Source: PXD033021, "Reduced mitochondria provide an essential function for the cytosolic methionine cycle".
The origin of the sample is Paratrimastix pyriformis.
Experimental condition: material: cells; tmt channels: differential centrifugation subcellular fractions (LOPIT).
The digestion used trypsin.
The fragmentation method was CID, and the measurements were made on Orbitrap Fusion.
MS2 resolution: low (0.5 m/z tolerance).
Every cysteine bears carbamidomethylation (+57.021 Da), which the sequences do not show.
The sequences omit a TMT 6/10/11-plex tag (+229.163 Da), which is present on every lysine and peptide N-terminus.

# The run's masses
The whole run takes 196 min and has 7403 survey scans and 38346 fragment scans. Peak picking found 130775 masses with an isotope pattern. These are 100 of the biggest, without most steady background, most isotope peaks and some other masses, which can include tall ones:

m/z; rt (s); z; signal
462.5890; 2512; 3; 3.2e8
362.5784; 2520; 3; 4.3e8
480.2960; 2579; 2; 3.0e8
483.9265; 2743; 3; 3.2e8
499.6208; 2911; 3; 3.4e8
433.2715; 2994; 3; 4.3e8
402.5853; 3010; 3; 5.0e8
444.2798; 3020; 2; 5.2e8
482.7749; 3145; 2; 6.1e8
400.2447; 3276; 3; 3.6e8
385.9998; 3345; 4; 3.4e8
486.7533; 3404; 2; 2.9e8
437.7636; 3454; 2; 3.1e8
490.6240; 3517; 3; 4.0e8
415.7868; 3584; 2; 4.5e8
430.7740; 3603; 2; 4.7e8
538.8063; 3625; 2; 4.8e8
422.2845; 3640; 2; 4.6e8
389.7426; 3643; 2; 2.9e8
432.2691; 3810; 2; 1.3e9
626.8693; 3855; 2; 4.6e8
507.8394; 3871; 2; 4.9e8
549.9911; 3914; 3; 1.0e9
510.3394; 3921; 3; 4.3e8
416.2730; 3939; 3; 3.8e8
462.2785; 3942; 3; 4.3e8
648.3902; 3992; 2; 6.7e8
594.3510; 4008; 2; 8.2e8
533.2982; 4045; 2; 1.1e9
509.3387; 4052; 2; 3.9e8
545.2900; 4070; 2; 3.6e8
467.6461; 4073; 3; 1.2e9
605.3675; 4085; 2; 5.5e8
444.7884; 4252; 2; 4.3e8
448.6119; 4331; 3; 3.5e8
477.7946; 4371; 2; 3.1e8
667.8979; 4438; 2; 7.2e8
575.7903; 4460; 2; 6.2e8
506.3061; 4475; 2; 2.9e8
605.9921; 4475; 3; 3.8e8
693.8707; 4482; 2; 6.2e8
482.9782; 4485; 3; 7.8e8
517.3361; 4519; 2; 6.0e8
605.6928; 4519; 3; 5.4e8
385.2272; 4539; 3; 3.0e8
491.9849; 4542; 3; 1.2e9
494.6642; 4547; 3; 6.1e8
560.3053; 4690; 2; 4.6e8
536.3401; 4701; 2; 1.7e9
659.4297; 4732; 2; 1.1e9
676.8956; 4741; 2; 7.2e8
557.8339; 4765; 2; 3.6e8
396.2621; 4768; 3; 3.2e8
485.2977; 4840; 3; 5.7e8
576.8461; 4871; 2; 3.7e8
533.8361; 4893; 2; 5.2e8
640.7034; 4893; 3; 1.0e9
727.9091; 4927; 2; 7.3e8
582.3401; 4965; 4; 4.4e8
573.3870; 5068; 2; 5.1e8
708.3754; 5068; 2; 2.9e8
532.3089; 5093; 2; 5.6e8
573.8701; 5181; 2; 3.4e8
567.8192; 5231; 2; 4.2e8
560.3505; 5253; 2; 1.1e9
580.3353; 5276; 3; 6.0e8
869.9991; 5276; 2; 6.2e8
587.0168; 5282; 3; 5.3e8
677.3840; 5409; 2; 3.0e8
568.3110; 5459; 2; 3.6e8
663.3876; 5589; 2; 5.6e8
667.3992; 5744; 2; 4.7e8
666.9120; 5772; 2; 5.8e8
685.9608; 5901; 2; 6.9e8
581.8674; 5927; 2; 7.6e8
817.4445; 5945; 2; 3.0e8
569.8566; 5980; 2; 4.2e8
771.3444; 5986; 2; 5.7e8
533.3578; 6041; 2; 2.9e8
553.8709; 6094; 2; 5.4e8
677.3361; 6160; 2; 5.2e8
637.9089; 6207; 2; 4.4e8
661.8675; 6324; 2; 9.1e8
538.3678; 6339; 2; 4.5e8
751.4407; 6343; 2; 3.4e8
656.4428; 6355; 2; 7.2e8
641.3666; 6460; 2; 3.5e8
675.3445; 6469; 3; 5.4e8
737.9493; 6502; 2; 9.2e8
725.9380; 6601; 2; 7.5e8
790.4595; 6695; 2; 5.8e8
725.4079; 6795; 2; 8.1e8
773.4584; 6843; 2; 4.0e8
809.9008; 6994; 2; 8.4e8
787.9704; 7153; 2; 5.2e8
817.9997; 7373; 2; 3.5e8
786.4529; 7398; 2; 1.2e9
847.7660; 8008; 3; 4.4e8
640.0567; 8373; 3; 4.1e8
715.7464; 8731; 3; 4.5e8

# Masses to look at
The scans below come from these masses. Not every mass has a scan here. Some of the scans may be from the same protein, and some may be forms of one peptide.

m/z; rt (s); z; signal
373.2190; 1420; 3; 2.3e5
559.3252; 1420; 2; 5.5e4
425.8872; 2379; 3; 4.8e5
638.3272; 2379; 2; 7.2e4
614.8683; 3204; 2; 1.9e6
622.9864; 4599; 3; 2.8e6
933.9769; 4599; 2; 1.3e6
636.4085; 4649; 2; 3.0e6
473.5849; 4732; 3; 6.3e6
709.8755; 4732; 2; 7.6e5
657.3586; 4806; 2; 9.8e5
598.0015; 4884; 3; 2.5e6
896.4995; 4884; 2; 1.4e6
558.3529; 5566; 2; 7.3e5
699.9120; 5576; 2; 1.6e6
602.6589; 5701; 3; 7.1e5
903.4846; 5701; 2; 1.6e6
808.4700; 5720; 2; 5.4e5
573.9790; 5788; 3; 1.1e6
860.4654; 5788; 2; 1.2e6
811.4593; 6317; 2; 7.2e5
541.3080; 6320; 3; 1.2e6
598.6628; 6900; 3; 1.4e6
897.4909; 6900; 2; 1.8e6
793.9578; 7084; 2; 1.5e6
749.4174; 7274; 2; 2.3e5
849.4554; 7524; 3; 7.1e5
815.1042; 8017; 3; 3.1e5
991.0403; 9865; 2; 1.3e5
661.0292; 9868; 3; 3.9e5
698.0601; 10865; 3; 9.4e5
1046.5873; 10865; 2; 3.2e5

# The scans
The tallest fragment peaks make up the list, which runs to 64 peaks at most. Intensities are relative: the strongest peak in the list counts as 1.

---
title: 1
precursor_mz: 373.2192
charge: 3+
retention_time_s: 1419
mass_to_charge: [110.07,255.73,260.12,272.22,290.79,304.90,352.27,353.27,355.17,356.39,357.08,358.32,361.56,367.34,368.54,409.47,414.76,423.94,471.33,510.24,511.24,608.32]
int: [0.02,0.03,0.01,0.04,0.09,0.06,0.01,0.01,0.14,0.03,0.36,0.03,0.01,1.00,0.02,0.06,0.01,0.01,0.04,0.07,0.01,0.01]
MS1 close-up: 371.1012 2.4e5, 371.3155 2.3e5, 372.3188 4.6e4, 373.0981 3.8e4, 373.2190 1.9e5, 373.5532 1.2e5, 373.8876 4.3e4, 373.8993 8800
Sequences that fit:
1) QLHTHPR, 0.98
Source protein: Importin subunit alpha-2 (PAPYR_2964, A0ABQ8UQL1)
Fragment ions: 367.34 precursor-H2O+++, 355.17 b4++, 510.24 y4, 409.47 y3, 304.90 b3++, 272.22 y2, 471.33 b2, 255.73 y4++, 511.24 y4 13C

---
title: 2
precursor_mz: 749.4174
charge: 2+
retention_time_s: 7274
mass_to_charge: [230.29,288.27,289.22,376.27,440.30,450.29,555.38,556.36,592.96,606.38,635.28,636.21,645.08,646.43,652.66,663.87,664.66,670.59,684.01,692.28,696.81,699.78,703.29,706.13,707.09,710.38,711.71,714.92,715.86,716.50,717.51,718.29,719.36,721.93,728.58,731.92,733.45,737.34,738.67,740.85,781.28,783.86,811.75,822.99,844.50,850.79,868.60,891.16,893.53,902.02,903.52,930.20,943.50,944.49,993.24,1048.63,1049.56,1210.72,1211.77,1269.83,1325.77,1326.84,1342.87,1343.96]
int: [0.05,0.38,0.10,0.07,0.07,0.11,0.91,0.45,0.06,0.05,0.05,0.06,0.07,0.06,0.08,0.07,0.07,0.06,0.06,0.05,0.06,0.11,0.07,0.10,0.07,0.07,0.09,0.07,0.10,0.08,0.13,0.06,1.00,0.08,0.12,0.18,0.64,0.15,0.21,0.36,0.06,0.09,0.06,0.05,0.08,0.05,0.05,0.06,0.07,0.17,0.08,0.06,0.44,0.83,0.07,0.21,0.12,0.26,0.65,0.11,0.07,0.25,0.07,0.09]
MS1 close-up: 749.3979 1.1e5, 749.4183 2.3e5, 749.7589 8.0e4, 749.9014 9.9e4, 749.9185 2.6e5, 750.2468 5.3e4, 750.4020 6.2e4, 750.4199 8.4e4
Sequences that fit: not identified

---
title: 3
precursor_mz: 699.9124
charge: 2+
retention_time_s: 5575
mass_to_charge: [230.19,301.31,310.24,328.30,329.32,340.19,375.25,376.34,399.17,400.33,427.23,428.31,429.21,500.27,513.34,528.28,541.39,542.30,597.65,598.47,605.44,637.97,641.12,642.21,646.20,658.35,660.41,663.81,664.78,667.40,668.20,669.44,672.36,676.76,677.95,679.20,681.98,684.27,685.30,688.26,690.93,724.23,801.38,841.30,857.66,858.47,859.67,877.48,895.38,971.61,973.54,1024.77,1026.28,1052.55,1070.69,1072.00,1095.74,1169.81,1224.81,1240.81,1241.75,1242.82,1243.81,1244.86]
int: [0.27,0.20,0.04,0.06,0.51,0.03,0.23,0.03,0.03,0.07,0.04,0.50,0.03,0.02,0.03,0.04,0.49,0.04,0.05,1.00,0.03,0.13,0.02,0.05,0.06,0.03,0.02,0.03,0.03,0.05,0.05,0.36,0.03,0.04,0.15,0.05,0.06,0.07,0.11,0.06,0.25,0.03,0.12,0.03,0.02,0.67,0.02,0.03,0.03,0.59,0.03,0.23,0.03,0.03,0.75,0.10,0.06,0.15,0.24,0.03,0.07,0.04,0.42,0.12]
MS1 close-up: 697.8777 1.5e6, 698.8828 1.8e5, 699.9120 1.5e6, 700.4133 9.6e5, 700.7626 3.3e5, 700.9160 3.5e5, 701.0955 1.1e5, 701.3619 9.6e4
Sequences that fit:
1) VVLGVPTEAER, 0.99
Source protein: Uncharacterized protein (PAPYR_11362, A0ABQ8U6G3)
Fragment ions: 598.47 b4, 1070.69 y10, 858.47 y8, 971.61 y9, 329.32 b1, 428.31 b2, 541.39 b3, 690.93 precursor-H2O++, 1224.81 b10, 375.25 y3, 1024.77 b8, 301.31 a1, 801.38 y7, 685.30 y6-NH3, 400.33 a2, 1095.74 b9, 542.30 b3 13C, 429.21 b2 13C, 376.34 y3 13C, 605.44 y5, 1052.55 y10-H2O

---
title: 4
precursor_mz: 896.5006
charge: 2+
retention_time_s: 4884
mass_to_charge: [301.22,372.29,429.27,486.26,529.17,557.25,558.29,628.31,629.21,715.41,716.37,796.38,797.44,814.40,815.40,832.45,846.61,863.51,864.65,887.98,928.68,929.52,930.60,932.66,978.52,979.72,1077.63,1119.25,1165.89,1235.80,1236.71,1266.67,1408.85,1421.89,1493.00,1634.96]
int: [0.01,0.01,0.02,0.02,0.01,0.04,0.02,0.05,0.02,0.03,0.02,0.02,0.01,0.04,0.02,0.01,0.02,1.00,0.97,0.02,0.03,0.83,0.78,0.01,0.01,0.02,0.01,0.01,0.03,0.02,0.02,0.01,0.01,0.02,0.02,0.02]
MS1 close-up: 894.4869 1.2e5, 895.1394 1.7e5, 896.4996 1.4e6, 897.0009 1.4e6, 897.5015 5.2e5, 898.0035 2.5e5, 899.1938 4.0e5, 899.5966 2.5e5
Sequences that fit:
1) AAGGAASVDPPAAAAPLR, 0.99
Source protein: Uncharacterized protein (PAPYR_310, A0ABQ8UVD8)
Fragment ions: 863.51 y9, 929.52 b9, 628.31 b6, 557.25 b5, 814.40 b8, 715.41 b7, 629.21 b6 13C, 846.61 y9-NH3, 429.27 b3, 1235.80 y13, 796.38 b8-H2O, 1236.71 y13 13C, 815.40 b8 13C, 486.26 b4, 716.37 b7 13C, 372.29 b2, 301.22 b1

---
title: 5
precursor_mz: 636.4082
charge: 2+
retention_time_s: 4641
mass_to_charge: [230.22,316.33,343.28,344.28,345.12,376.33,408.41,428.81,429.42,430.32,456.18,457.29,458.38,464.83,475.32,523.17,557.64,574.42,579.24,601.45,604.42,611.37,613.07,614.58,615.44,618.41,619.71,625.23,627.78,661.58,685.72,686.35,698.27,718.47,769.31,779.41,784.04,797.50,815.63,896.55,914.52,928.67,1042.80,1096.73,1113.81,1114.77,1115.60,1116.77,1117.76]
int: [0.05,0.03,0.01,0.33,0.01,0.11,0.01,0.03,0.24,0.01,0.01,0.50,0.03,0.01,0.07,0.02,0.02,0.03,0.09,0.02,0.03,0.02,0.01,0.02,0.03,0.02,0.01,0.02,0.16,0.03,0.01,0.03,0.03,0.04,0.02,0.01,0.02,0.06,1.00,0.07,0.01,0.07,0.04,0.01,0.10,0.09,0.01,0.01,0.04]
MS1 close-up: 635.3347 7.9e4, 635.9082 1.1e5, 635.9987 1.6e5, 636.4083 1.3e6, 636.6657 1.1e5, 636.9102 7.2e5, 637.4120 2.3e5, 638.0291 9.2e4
Sequences that fit:
1) NIPGSVVK, 0.99
Source protein: Uncharacterized protein (PAPYR_310, A0ABQ8UVD8)
Fragment ions: 815.63 y6, 457.29 b2, 344.28 b1, 429.42 a2, 376.33 y1, 475.32 y2, 928.67 y7, 896.55 b7, 718.47 y5, 574.42 y3, 661.58 y4, 316.33 a1, 698.27 b5, 611.37 b4

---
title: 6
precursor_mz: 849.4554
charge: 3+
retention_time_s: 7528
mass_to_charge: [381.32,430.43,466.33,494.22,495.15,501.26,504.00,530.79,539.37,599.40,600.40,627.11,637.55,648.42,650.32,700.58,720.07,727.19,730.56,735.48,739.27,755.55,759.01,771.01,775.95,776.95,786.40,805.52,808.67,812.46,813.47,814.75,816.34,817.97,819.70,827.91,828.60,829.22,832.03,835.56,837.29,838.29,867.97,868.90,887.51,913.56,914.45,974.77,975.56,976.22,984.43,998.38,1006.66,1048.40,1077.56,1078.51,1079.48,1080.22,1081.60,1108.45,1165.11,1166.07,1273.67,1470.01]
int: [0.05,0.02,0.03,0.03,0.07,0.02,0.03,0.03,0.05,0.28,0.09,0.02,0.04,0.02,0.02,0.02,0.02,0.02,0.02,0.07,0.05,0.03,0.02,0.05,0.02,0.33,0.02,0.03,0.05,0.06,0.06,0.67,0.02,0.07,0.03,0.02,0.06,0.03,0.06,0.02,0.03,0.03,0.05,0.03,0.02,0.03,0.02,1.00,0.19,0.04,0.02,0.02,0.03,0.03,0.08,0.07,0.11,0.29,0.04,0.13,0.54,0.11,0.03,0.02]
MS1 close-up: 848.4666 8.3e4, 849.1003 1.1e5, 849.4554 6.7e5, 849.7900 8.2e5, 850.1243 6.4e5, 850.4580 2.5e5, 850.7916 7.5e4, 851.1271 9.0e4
Sequences that fit: not identified

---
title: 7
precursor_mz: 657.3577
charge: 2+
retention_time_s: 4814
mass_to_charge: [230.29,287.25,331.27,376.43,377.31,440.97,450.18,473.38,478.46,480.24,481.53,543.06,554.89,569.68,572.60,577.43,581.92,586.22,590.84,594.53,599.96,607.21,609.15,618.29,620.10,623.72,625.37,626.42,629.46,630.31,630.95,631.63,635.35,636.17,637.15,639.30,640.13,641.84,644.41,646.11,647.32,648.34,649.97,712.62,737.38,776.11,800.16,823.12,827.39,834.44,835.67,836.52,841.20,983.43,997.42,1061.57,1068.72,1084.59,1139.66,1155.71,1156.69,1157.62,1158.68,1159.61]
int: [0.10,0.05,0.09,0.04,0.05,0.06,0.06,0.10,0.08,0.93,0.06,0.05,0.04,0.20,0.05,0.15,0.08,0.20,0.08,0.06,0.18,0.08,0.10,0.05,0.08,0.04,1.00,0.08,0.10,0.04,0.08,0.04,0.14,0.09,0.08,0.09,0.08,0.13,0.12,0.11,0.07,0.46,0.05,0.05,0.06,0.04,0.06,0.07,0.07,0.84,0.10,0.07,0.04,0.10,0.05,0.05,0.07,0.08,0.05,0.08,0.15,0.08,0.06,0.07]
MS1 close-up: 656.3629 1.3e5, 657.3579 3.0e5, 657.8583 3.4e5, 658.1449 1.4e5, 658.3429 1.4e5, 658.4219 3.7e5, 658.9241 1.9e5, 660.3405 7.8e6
Sequences that fit:
1) TFVAADYAAR, 0.99
Source protein: Lysosomal alpha-mannosidase (PAPYR_630, A0ABQ8UYI2)
Fragment ions: 480.24 y4, 834.44 b6, 577.43 b3, 983.43 y9, 331.27 b1, 478.46 b2, 1068.72 b8, 737.38 y7, 450.18 a2, 1139.66 b9, 997.42 b7

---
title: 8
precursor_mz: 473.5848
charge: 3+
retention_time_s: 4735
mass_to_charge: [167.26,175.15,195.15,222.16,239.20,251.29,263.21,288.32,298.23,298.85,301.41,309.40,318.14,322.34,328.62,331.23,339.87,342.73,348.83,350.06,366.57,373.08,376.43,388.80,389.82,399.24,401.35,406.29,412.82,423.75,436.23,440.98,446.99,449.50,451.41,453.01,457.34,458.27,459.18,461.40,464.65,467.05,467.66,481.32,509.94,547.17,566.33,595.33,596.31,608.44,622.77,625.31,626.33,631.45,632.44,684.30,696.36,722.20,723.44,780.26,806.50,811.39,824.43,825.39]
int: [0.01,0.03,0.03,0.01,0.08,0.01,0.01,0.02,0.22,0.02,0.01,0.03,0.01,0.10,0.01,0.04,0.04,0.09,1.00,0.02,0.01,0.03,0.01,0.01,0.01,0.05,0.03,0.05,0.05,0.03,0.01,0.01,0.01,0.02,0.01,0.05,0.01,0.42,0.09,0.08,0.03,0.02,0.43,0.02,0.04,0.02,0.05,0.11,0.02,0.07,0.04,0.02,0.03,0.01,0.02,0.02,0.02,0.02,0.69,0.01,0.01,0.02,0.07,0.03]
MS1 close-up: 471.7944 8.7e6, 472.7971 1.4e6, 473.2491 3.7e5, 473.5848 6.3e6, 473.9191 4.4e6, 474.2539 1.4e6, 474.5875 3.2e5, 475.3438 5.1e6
Sequences that fit:
1) ACFN[+0.9840]THGLIR, 0.99
Source protein: Importin subunit alpha-2 (PAPYR_2964, A0ABQ8UQL1)
Fragment ions: 348.83 y6++, 723.44 b4, 467.66 precursor-H2O+++, 458.27 y4, 298.23 y5++, 595.33 y5, 459.18 y4 13C, 461.40 b2, 824.43 b5, 608.44 b3, 566.33 b8++, 406.29 y7++, 412.82 b5++, 509.94 b7++, 175.15 y1, 401.35 y3, 825.39 b5 13C, 596.31 y5 13C, 811.39 y7

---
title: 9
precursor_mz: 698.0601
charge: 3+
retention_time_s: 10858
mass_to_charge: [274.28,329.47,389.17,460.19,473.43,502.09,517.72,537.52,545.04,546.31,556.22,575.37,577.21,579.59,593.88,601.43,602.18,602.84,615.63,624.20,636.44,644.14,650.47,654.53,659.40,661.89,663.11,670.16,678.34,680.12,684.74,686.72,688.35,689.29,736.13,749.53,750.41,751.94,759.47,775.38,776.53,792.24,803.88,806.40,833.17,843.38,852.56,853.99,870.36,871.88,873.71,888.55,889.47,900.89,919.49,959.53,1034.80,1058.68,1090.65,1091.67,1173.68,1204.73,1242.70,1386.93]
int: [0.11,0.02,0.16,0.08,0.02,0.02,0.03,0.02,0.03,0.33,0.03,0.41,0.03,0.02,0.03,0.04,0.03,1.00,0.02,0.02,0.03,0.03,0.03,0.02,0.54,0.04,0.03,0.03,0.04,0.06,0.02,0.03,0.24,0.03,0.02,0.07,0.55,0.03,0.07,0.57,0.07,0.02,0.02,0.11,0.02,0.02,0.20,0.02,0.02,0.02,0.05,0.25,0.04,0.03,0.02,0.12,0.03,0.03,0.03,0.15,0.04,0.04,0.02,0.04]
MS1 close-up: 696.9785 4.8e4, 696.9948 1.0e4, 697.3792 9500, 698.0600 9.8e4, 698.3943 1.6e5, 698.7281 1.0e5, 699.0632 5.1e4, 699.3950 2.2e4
Sequences that fit:
1) YLATAGLDGLLSIWDVR, 0.99
Source protein: U3 small nucleolar RNA-associated protein 7 (PAPYR_2319, A0ABQ8USG7)
Fragment ions: 602.84 b10++, 775.38 y6, 750.41 b13-H2O++, 659.40 b11++, 575.37 y4, 546.31 b9++, 888.55 y7, 688.35 y5, 852.56 b14++, 389.17 y3, 1091.67 b9, 959.53 b16++, 806.40 b6, 274.28 y2, 460.19 b7++, 749.53 b5, 759.47 b13++, 776.53 y6 13C, 678.34 b4, 1204.73 b10, 889.47 y7 13C, 1173.68 y10, 1058.68 y9, 593.88 b10-H2O++, 689.29 y5 13C, 644.14 y11++, 919.49 b7

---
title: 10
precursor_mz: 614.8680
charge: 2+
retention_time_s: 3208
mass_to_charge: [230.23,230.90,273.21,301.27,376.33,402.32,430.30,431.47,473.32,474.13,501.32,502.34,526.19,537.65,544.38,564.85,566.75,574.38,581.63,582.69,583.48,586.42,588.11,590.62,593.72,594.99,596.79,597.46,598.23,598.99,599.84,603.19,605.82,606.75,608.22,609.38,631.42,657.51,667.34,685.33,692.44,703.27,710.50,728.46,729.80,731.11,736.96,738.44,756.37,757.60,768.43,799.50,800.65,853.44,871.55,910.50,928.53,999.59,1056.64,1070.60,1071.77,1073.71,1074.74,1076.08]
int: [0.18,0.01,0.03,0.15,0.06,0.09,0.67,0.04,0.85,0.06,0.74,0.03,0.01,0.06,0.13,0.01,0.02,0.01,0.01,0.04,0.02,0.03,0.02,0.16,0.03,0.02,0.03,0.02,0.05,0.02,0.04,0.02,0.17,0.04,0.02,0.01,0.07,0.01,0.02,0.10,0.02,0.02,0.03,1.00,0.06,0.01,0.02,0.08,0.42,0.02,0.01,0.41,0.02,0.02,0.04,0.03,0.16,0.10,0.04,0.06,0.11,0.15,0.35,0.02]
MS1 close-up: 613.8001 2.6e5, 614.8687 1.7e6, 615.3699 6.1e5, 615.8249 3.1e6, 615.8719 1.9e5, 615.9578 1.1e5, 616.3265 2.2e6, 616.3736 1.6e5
Sequences that fit:
1) AEAPSAPK, 0.99
Source protein: U3 small nucleolar RNA-associated protein 7 (PAPYR_2319, A0ABQ8USG7)
Fragment ions: 728.46 y5, 473.32 y2 or a3, 501.32 b3, 430.30 b2, 756.37 b6, 799.50 y6, 605.82 precursor-H2O++, 928.53 y7, 301.27 b1, 544.38 y3, 685.33 b5, 402.32 a2, 738.44 b6-H2O, 631.42 y4, 376.33 y1, 598.23 b4, 431.47 b2 13C, 910.50 y7-H2O, 710.50 y5-H2O, 273.21 a1, 502.34 b3 13C, 667.34 b5-H2O, 800.65 y6 13C, 853.44 b7

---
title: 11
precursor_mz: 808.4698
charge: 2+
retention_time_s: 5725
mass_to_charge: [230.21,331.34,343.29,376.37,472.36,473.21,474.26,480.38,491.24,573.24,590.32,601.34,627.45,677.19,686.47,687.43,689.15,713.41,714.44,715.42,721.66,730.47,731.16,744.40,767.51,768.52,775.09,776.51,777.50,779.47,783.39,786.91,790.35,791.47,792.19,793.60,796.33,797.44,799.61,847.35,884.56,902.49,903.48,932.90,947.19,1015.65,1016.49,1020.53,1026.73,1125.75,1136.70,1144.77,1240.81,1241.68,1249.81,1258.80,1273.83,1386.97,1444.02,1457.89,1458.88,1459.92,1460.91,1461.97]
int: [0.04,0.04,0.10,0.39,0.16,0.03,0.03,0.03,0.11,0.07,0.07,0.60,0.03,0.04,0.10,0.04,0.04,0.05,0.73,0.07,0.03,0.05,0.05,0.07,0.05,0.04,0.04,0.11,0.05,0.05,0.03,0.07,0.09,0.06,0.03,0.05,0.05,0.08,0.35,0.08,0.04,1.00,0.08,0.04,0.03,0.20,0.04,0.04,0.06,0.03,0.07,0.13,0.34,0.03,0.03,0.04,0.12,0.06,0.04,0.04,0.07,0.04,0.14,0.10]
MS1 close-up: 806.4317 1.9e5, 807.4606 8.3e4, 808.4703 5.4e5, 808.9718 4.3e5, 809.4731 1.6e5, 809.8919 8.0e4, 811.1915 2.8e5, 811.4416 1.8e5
Sequences that fit:
1) LEEIPSQVDK, 0.99
Source protein: Cytoplasmic dynein 2 heavy chain 1 (PAPYR_7169, A0ABQ8UDN6)
Fragment ions: 902.49 y6, 714.44 b4, 601.34 b3, 376.37 y1, 799.61 precursor-H2O++, 1240.81 b9, 1015.65 y7, 472.36 b2, 1144.77 y8, 1273.83 y9, 491.24 y2, 343.29 b1, 686.47 a4, 903.48 y6 13C, 715.42 b4 13C, 590.32 y3, 1026.73 b7, 793.60 b5-H2O, 1016.49 y7 13C, 884.56 y6-H2O, 473.21 b2 13C, 1241.68 b9 13C, 1125.75 b8

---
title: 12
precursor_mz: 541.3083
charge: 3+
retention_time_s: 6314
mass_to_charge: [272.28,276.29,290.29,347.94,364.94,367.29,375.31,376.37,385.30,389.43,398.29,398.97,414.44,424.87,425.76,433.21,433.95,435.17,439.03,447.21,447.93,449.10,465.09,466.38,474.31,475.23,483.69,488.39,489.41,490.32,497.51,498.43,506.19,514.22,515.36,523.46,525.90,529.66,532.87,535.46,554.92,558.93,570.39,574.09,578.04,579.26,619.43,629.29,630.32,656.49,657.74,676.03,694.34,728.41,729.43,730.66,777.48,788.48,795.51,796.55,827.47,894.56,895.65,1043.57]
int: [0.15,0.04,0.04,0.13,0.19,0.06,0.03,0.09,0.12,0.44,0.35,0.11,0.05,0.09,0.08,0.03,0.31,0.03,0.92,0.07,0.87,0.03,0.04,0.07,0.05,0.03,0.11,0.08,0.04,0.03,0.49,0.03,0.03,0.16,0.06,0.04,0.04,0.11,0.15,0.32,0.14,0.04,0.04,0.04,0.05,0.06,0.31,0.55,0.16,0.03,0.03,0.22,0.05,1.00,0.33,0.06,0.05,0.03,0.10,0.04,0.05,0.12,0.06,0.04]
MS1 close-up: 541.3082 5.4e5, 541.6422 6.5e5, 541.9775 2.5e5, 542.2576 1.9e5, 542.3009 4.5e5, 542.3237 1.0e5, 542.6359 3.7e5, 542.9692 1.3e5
Sequences that fit:
1) HVLDTVVDELPR, 0.99
Source protein: Lysosomal alpha-mannosidase (PAPYR_630, A0ABQ8UYI2)
Fragment ions: 728.41 y6, 439.03 b6-H2O++, 447.93 b6++, 629.29 y5, 497.51 b7++, 398.29 b5++, 729.43 y6 13C, 535.46 precursor-H2O+++, 619.43 b9++, 676.03 b10++, 364.94 y6++, 630.32 y5 13C, 514.22 y4, 272.28 y2, 554.92 b8++, 347.94 b4++, 894.56 b6, 385.30 y3, 795.51 b5, 466.38 b2, 895.65 b6 13C, 515.36 y4 13C, 414.44 y7++, 777.48 b5-H2O, 827.47 y7, 1043.57 y9, 290.29 b3++, 796.55 b5 13C

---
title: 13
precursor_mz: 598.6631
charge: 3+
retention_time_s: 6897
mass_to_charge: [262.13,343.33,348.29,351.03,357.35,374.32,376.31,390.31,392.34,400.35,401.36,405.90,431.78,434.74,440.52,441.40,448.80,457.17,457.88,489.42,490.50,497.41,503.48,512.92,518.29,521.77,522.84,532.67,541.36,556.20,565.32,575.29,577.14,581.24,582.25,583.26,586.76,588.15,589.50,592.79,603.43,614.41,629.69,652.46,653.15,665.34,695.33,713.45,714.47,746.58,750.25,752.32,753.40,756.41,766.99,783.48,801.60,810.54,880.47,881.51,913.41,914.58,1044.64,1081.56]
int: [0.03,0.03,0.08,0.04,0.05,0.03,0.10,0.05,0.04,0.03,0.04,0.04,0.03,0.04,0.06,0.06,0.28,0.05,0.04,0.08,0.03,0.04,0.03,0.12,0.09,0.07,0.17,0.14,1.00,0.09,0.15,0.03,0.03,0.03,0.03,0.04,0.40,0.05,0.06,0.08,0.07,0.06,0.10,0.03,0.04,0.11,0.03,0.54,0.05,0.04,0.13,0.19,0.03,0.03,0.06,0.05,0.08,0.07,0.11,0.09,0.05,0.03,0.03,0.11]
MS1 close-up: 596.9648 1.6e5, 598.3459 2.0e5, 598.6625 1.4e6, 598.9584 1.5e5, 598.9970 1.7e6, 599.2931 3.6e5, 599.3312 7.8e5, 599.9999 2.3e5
Sequences that fit:
1) IPYPTLQSFQQSR, 0.99
Source protein: Lysosomal alpha-mannosidase (PAPYR_630, A0ABQ8UYI2)
Fragment ions: 448.80 b6-H2O++, 752.32 y6, 565.32 b8++, 512.92 b7-H2O++, 880.47 y7, 665.34 y5, 518.29 y4, 592.79 precursor-H2O+++, 801.60 b12-H2O++ or b5, 603.43 b3, 810.54 b12++, 766.99 b11++, 390.31 y3, 783.48 b5-H2O, 457.88 b6++, 497.41 y8++, 262.13 y2, 753.40 y6 13C, 343.33 b1

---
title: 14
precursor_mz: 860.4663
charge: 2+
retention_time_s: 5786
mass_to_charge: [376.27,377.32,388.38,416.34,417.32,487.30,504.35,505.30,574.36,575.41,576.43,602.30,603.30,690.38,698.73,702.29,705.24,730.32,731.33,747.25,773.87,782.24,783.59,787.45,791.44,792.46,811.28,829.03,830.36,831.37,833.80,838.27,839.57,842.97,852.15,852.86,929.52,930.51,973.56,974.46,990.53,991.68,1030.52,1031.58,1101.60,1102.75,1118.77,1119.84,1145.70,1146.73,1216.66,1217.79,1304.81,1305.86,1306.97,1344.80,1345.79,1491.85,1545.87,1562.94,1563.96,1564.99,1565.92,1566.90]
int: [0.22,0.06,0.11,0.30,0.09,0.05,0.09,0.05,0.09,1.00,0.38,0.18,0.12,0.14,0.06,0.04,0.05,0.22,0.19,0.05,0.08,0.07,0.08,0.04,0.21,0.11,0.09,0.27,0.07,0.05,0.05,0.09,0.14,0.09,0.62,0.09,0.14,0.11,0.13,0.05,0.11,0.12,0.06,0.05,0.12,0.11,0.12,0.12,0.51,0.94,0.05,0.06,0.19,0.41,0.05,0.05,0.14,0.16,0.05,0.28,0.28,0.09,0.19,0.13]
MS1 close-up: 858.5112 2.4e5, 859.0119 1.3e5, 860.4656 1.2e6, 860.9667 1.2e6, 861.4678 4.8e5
Sequences that fit:
1) WWQQATDAQK, 0.99
Source protein: Lysosomal alpha-mannosidase (PAPYR_630, A0ABQ8UYI2)
Fragment ions: 575.41 y3, 1145.70 b7, 576.43 y3 13C, 416.34 b1, 376.27 y1, 730.32 b3, 791.44 y5, 1304.81 y9, 602.30 b2, 929.52 b5, 690.38 y4, 973.56 y7-NH3, 1101.60 y8-NH3, 792.46 y5 13C, 990.53 y7, 388.38 a1, 930.51 b5 13C, 417.32 b1 13C, 504.35 y2, 574.36 a2, 830.36 a4, 377.32 y1 13C, 1030.52 b6, 1216.66 b8, 487.30 y2-NH3, 974.46 y7-NH3 13C, 1344.80 b9, 702.29 a3

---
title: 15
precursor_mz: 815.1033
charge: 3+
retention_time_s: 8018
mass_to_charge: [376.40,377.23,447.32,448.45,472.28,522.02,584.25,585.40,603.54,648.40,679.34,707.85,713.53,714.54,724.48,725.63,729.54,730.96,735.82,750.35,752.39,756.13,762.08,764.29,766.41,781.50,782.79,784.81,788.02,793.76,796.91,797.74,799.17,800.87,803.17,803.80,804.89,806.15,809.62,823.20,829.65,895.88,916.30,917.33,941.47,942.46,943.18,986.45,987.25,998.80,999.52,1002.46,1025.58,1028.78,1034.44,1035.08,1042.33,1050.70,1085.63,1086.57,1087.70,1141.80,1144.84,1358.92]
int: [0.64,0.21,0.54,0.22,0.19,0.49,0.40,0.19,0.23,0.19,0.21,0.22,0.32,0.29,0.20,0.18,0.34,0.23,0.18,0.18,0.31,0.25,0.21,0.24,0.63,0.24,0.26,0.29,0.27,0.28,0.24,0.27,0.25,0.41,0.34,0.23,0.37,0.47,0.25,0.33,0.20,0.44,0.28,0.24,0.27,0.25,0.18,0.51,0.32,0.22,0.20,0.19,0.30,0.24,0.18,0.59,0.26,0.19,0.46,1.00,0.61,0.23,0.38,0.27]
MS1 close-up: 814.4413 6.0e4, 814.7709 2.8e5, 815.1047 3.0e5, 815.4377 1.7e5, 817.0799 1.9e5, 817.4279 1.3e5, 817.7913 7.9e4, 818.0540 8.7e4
Sequences that fit:
1) LEGSLEGAVWETLDEHAK picked at isotope +1, 0.99
Source protein: E3 ubiquitin-protein ligase HECTD1 (PAPYR_4196, A0ABQ8UR21)
Fragment ions: 376.40 y1, 447.32 y2, 986.45 b8 or y16++, 522.02 y7++, 1085.63 b9, 584.25 y3, 729.54 b5, 713.53 y4, 941.47 y6, 799.17 b13-H2O++, 764.29 y11++, 448.45 y2 13C, 998.80 b16++, 679.34 y9++, 377.23 y1 13C, 1050.70 y17++, 585.40 y3 13C, 472.28 b2, 1034.44 b17++

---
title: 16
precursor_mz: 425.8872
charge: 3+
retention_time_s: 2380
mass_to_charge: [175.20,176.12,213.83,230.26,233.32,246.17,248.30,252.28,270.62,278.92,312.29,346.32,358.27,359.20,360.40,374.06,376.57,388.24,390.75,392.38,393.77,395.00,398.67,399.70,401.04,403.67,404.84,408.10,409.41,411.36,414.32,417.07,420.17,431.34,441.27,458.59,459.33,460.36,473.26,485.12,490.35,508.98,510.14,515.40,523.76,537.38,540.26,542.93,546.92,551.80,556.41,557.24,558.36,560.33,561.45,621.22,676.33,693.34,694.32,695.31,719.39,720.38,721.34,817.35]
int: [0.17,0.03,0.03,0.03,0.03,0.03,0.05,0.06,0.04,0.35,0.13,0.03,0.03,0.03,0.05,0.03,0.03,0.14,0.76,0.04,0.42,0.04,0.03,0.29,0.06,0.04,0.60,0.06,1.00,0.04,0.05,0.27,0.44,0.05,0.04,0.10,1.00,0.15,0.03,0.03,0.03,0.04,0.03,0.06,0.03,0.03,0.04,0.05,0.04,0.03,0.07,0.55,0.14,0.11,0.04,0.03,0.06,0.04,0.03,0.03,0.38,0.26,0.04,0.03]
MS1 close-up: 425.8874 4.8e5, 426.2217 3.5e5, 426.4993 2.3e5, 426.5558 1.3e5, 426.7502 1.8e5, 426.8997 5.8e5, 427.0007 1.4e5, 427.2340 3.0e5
Sequences that fit:
1) ASAPYMNHR, 0.99
Source protein: U3 small nucleolar RNA-associated protein 7 (PAPYR_2319, A0ABQ8USG7)
Fragment ions: 459.33 b3, 409.41 y6++, 557.24 y4, 420.17 precursor-H2O+++, 719.39 b5, 278.92 b4++, 175.20 y1, 460.36 b3 13C, 388.24 b2, 558.36 y4 13C, 312.29 y2, 556.41 b4, 431.34 a3, 441.27 b3-H2O, 817.35 y6

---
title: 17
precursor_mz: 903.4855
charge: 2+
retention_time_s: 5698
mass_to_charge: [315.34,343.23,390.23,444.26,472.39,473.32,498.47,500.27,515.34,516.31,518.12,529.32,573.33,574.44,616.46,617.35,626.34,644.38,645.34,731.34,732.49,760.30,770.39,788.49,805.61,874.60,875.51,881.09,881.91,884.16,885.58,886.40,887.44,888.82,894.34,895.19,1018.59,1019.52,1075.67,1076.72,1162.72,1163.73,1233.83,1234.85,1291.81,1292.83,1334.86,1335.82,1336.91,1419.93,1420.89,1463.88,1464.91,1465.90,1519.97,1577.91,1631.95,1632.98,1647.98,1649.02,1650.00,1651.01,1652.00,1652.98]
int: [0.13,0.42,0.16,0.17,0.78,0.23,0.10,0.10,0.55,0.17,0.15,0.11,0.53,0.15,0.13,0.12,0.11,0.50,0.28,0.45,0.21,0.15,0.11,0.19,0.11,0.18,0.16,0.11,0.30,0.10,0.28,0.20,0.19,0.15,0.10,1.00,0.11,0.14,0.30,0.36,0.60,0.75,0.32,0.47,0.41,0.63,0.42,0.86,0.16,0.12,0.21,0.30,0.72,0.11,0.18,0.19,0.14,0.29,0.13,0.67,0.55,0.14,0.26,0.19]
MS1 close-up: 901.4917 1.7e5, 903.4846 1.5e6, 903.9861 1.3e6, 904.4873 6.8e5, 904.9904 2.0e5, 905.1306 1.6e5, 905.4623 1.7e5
Sequences that fit:
1) LETASGNPYEQVIR, 0.99
Source protein: E3 ubiquitin-protein ligase RGLG5 (PAPYR_5391, A0ABQ8UHZ7)
Fragment ions: 472.39 b2, 1162.72 y10, 515.34 y4, 573.33 b3, 644.38 y5 or b4, 731.34 b5, 343.23 b1, 1334.86 y12, 1291.81 b10, 1233.83 y11, 1075.67 y9, 1463.88 y13, 885.58 b7-NH3, 473.32 b2 13C, 732.49 b5 13C, 886.40 b7-NH3 13C, 788.49 b6, 874.60 a7, 444.26 a2, 516.31 y4 13C, 574.44 b3 13C, 1631.95 b13, 315.34 a1, 616.46 a4, 1419.93 b11, 1018.59 y8, 770.39 b6-H2O, 626.34 b4-H2O or y5-H2O, 498.47 y4-NH3

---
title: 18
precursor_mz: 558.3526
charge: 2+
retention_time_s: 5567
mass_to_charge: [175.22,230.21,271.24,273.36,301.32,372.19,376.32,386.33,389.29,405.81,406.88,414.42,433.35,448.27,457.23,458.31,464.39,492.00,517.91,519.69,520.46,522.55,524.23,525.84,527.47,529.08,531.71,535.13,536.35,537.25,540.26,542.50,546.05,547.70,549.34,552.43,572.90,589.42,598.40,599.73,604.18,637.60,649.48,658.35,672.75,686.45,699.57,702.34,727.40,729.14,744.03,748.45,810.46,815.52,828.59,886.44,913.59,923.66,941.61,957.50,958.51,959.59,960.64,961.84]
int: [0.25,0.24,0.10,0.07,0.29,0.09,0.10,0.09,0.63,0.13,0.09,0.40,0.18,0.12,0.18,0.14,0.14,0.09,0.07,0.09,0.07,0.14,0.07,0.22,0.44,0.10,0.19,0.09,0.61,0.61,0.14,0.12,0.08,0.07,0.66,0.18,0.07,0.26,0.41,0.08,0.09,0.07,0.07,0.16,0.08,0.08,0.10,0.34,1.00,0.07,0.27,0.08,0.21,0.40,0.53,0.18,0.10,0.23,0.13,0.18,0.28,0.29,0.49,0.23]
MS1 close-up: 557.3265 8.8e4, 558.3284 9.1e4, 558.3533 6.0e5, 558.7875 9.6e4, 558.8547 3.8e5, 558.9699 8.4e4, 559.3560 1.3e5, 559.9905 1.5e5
Sequences that fit:
1) ALLAETLR, 0.98
Source protein: Conserved oligomeric Golgi complex subunit 8 (PAPYR_9072, A0ABQ8U977)
Fragment ions: 727.40 b5, 549.34 precursor-H2O++, 389.29 y3, 828.59 b6, 527.47 b3, 598.40 b4, 815.52 y7, 414.42 b2, 702.34 y6, 301.32 b1, 589.42 y5, 175.22 y1, 923.66 b7-H2O, 941.61 b7, 271.24 y2-NH3, 699.57 a5, 386.33 a2, 273.36 a1

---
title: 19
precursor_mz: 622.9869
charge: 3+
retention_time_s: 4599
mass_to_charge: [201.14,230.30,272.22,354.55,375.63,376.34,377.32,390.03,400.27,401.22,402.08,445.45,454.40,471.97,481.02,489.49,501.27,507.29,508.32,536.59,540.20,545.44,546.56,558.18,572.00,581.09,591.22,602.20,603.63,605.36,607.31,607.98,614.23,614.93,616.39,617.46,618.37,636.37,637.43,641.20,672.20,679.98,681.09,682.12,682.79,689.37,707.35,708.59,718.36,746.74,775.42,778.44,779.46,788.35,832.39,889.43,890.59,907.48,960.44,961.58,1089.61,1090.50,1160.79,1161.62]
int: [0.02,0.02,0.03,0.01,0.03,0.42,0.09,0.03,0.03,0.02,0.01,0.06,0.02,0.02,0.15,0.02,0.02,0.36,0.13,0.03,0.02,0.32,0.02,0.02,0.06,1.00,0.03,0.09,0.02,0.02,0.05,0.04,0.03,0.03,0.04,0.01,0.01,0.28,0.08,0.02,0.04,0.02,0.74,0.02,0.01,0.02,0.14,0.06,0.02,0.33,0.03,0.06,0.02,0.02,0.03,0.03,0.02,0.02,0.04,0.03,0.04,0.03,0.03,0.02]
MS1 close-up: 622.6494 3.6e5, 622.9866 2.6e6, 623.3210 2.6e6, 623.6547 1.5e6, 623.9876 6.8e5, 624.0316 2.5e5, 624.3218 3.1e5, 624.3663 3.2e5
Sequences that fit:
1) GLTGCGGGAEAAEMK, 0.99
Source protein: Uncharacterized protein (PAPYR_310, A0ABQ8UVD8)
Fragment ions: 581.09 b11++, 681.09 b13++, 376.34 y1, 507.29 y2, 746.74 b14++, 545.44 b10++, 636.37 y3, 481.02 b9++ or y7-H2O++, 707.35 y4, 508.32 y2 13C, 377.32 y1 13C, 637.43 y3 13C, 778.44 y5, 607.31 b12-H2O++, 1089.61 b10, 960.44 b9, 616.39 b12++, 1090.50 b10 13C, 832.39 b7, 961.58 b9 13C, 400.27 b2, 775.42 b6, 718.36 b5, 454.40 y6++, 779.46 y5 13C, 907.48 y6, 501.27 b3

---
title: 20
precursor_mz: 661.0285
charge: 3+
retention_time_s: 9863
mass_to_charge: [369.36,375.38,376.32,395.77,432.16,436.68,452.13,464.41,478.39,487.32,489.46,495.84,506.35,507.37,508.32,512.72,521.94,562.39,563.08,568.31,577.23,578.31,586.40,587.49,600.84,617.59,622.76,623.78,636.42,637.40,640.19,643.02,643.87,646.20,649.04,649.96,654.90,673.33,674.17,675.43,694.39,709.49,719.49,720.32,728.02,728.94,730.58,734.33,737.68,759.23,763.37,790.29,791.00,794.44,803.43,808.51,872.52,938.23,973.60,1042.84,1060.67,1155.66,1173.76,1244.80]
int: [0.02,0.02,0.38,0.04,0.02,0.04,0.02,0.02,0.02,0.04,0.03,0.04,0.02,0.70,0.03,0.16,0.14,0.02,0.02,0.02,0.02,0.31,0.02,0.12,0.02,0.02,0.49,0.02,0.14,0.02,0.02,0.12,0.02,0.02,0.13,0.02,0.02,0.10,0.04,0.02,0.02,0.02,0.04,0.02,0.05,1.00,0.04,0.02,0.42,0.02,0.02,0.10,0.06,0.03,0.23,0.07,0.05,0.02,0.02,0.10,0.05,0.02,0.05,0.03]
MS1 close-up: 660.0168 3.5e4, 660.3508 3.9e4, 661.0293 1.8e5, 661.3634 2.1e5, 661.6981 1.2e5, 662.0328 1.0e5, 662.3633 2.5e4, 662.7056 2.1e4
Sequences that fit:
1) VEDWLTSLATEMK, 0.99
Source protein: Cytoplasmic dynein 2 heavy chain 1 (PAPYR_7169, A0ABQ8UDN6)
Fragment ions: 728.94 b11-H2O++, 507.37 y2, 622.76 b9++, 737.68 b11++ or y4, 376.32 y1, 578.31 b8-H2O++, 803.43 b12++, 636.42 y3, 521.94 b7-H2O++, 587.49 b8++, 673.33 b10++, 808.51 y5, 872.52 b5, 1060.67 b7, 1173.76 b8, 495.84 y7-H2O++, 719.49 y4-H2O, 487.32 b6++, 794.44 b12-H2O++, 508.32 y2 13C, 1244.80 b9, 489.46 y2-H2O, 478.39 b6-H2O++, 369.36 y4++, 973.60 b6, 637.40 y3 13C, 720.32 y4-H2O 13C

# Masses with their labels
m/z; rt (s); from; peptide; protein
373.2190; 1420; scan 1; QLHTHPR; Importin subunit alpha-2 (A0ABQ8UQL1)
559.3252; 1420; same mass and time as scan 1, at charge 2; QLHTHPR; Importin subunit alpha-2 (A0ABQ8UQL1)
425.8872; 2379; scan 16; ASAPYMNHR; U3 small nucleolar RNA-associated protein 7 (A0ABQ8USG7)
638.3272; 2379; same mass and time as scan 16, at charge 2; ASAPYMNHR; U3 small nucleolar RNA-associated protein 7 (A0ABQ8USG7)
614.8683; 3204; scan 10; AEAPSAPK; U3 small nucleolar RNA-associated protein 7 (A0ABQ8USG7)
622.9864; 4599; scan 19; GLTGCGGGAEAAEMK; Uncharacterized protein (A0ABQ8UVD8)
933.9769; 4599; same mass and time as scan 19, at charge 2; GLTGCGGGAEAAEMK; Uncharacterized protein (A0ABQ8UVD8)
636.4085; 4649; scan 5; NIPGSVVK; Uncharacterized protein (A0ABQ8UVD8)
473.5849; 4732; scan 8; ACFN[+0.9840]THGLIR; Importin subunit alpha-2 (A0ABQ8UQL1)
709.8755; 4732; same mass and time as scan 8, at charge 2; ACFN[+0.9840]THGLIR; Importin subunit alpha-2 (A0ABQ8UQL1)
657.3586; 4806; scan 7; TFVAADYAAR; Lysosomal alpha-mannosidase (A0ABQ8UYI2)
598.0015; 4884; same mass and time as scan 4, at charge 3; AAGGAASVDPPAAAAPLR; Uncharacterized protein (A0ABQ8UVD8)
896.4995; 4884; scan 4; AAGGAASVDPPAAAAPLR; Uncharacterized protein (A0ABQ8UVD8)
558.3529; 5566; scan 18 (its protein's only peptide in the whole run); ALLAETLR; Conserved oligomeric Golgi complex subunit 8 (A0ABQ8U977) (rests on one peptide)
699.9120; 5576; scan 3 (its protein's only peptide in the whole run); VVLGVPTEAER; Uncharacterized protein (A0ABQ8U6G3) (rests on one peptide)
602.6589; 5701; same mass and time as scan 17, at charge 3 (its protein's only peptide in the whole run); LETASGNPYEQVIR; E3 ubiquitin-protein ligase RGLG5 (A0ABQ8UHZ7) (rests on one peptide)
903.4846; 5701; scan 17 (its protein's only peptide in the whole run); LETASGNPYEQVIR; E3 ubiquitin-protein ligase RGLG5 (A0ABQ8UHZ7) (rests on one peptide)
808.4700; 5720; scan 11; LEEIPSQVDK; Cytoplasmic dynein 2 heavy chain 1 (A0ABQ8UDN6)
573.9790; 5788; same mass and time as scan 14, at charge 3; WWQQATDAQK; Lysosomal alpha-mannosidase (A0ABQ8UYI2)
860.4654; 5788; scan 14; WWQQATDAQK; Lysosomal alpha-mannosidase (A0ABQ8UYI2)
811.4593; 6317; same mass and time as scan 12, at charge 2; HVLDTVVDELPR; Lysosomal alpha-mannosidase (A0ABQ8UYI2)
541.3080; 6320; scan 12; HVLDTVVDELPR; Lysosomal alpha-mannosidase (A0ABQ8UYI2)
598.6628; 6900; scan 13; IPYPTLQSFQQSR; Lysosomal alpha-mannosidase (A0ABQ8UYI2)
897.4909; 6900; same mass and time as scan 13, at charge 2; IPYPTLQSFQQSR; Lysosomal alpha-mannosidase (A0ABQ8UYI2)
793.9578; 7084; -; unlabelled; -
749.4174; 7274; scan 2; unlabelled; -
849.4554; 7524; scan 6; unlabelled; -
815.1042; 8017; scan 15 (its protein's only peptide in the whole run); LEGSLEGAVWETLDEHAK picked at isotope +1; E3 ubiquitin-protein ligase HECTD1 (A0ABQ8UR21) (rests on one peptide)
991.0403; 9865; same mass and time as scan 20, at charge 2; VEDWLTSLATEMK; Cytoplasmic dynein 2 heavy chain 1 (A0ABQ8UDN6)
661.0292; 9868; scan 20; VEDWLTSLATEMK; Cytoplasmic dynein 2 heavy chain 1 (A0ABQ8UDN6)
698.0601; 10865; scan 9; YLATAGLDGLLSIWDVR; U3 small nucleolar RNA-associated protein 7 (A0ABQ8USG7)
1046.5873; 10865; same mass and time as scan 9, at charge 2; YLATAGLDGLLSIWDVR; U3 small nucleolar RNA-associated protein 7 (A0ABQ8USG7)

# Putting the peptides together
- Scans 1 and 8: 2 peptides of Importin subunit alpha-2 (PAPYR_2964, A0ABQ8UQL1). These scans cover residues 4-10 and 21-30 of its 534 residues.
- Scans 4, 5 and 19: 3 peptides of Uncharacterized protein (PAPYR_310, A0ABQ8UVD8). These scans cover residues 129-136, 382-396 and 431-448 of its 577 residues.
- Scans 7, 12, 13 and 14: 4 peptides of Lysosomal alpha-mannosidase (PAPYR_630, A0ABQ8UYI2). These scans cover residues 78-89, 106-115, 198-210 and 429-438 of its 1001 residues.
- Scans 9, 10 and 16: 3 peptides of U3 small nucleolar RNA-associated protein 7 (PAPYR_2319, A0ABQ8USG7). These scans cover residues 290-306, 350-358 and 581-588 of its 662 residues.
- Scans 11 and 20: 2 peptides of Cytoplasmic dynein 2 heavy chain 1 (PAPYR_7169, A0ABQ8UDN6). These scans cover residues 893-905 and 1396-1405 of its 1567 residues.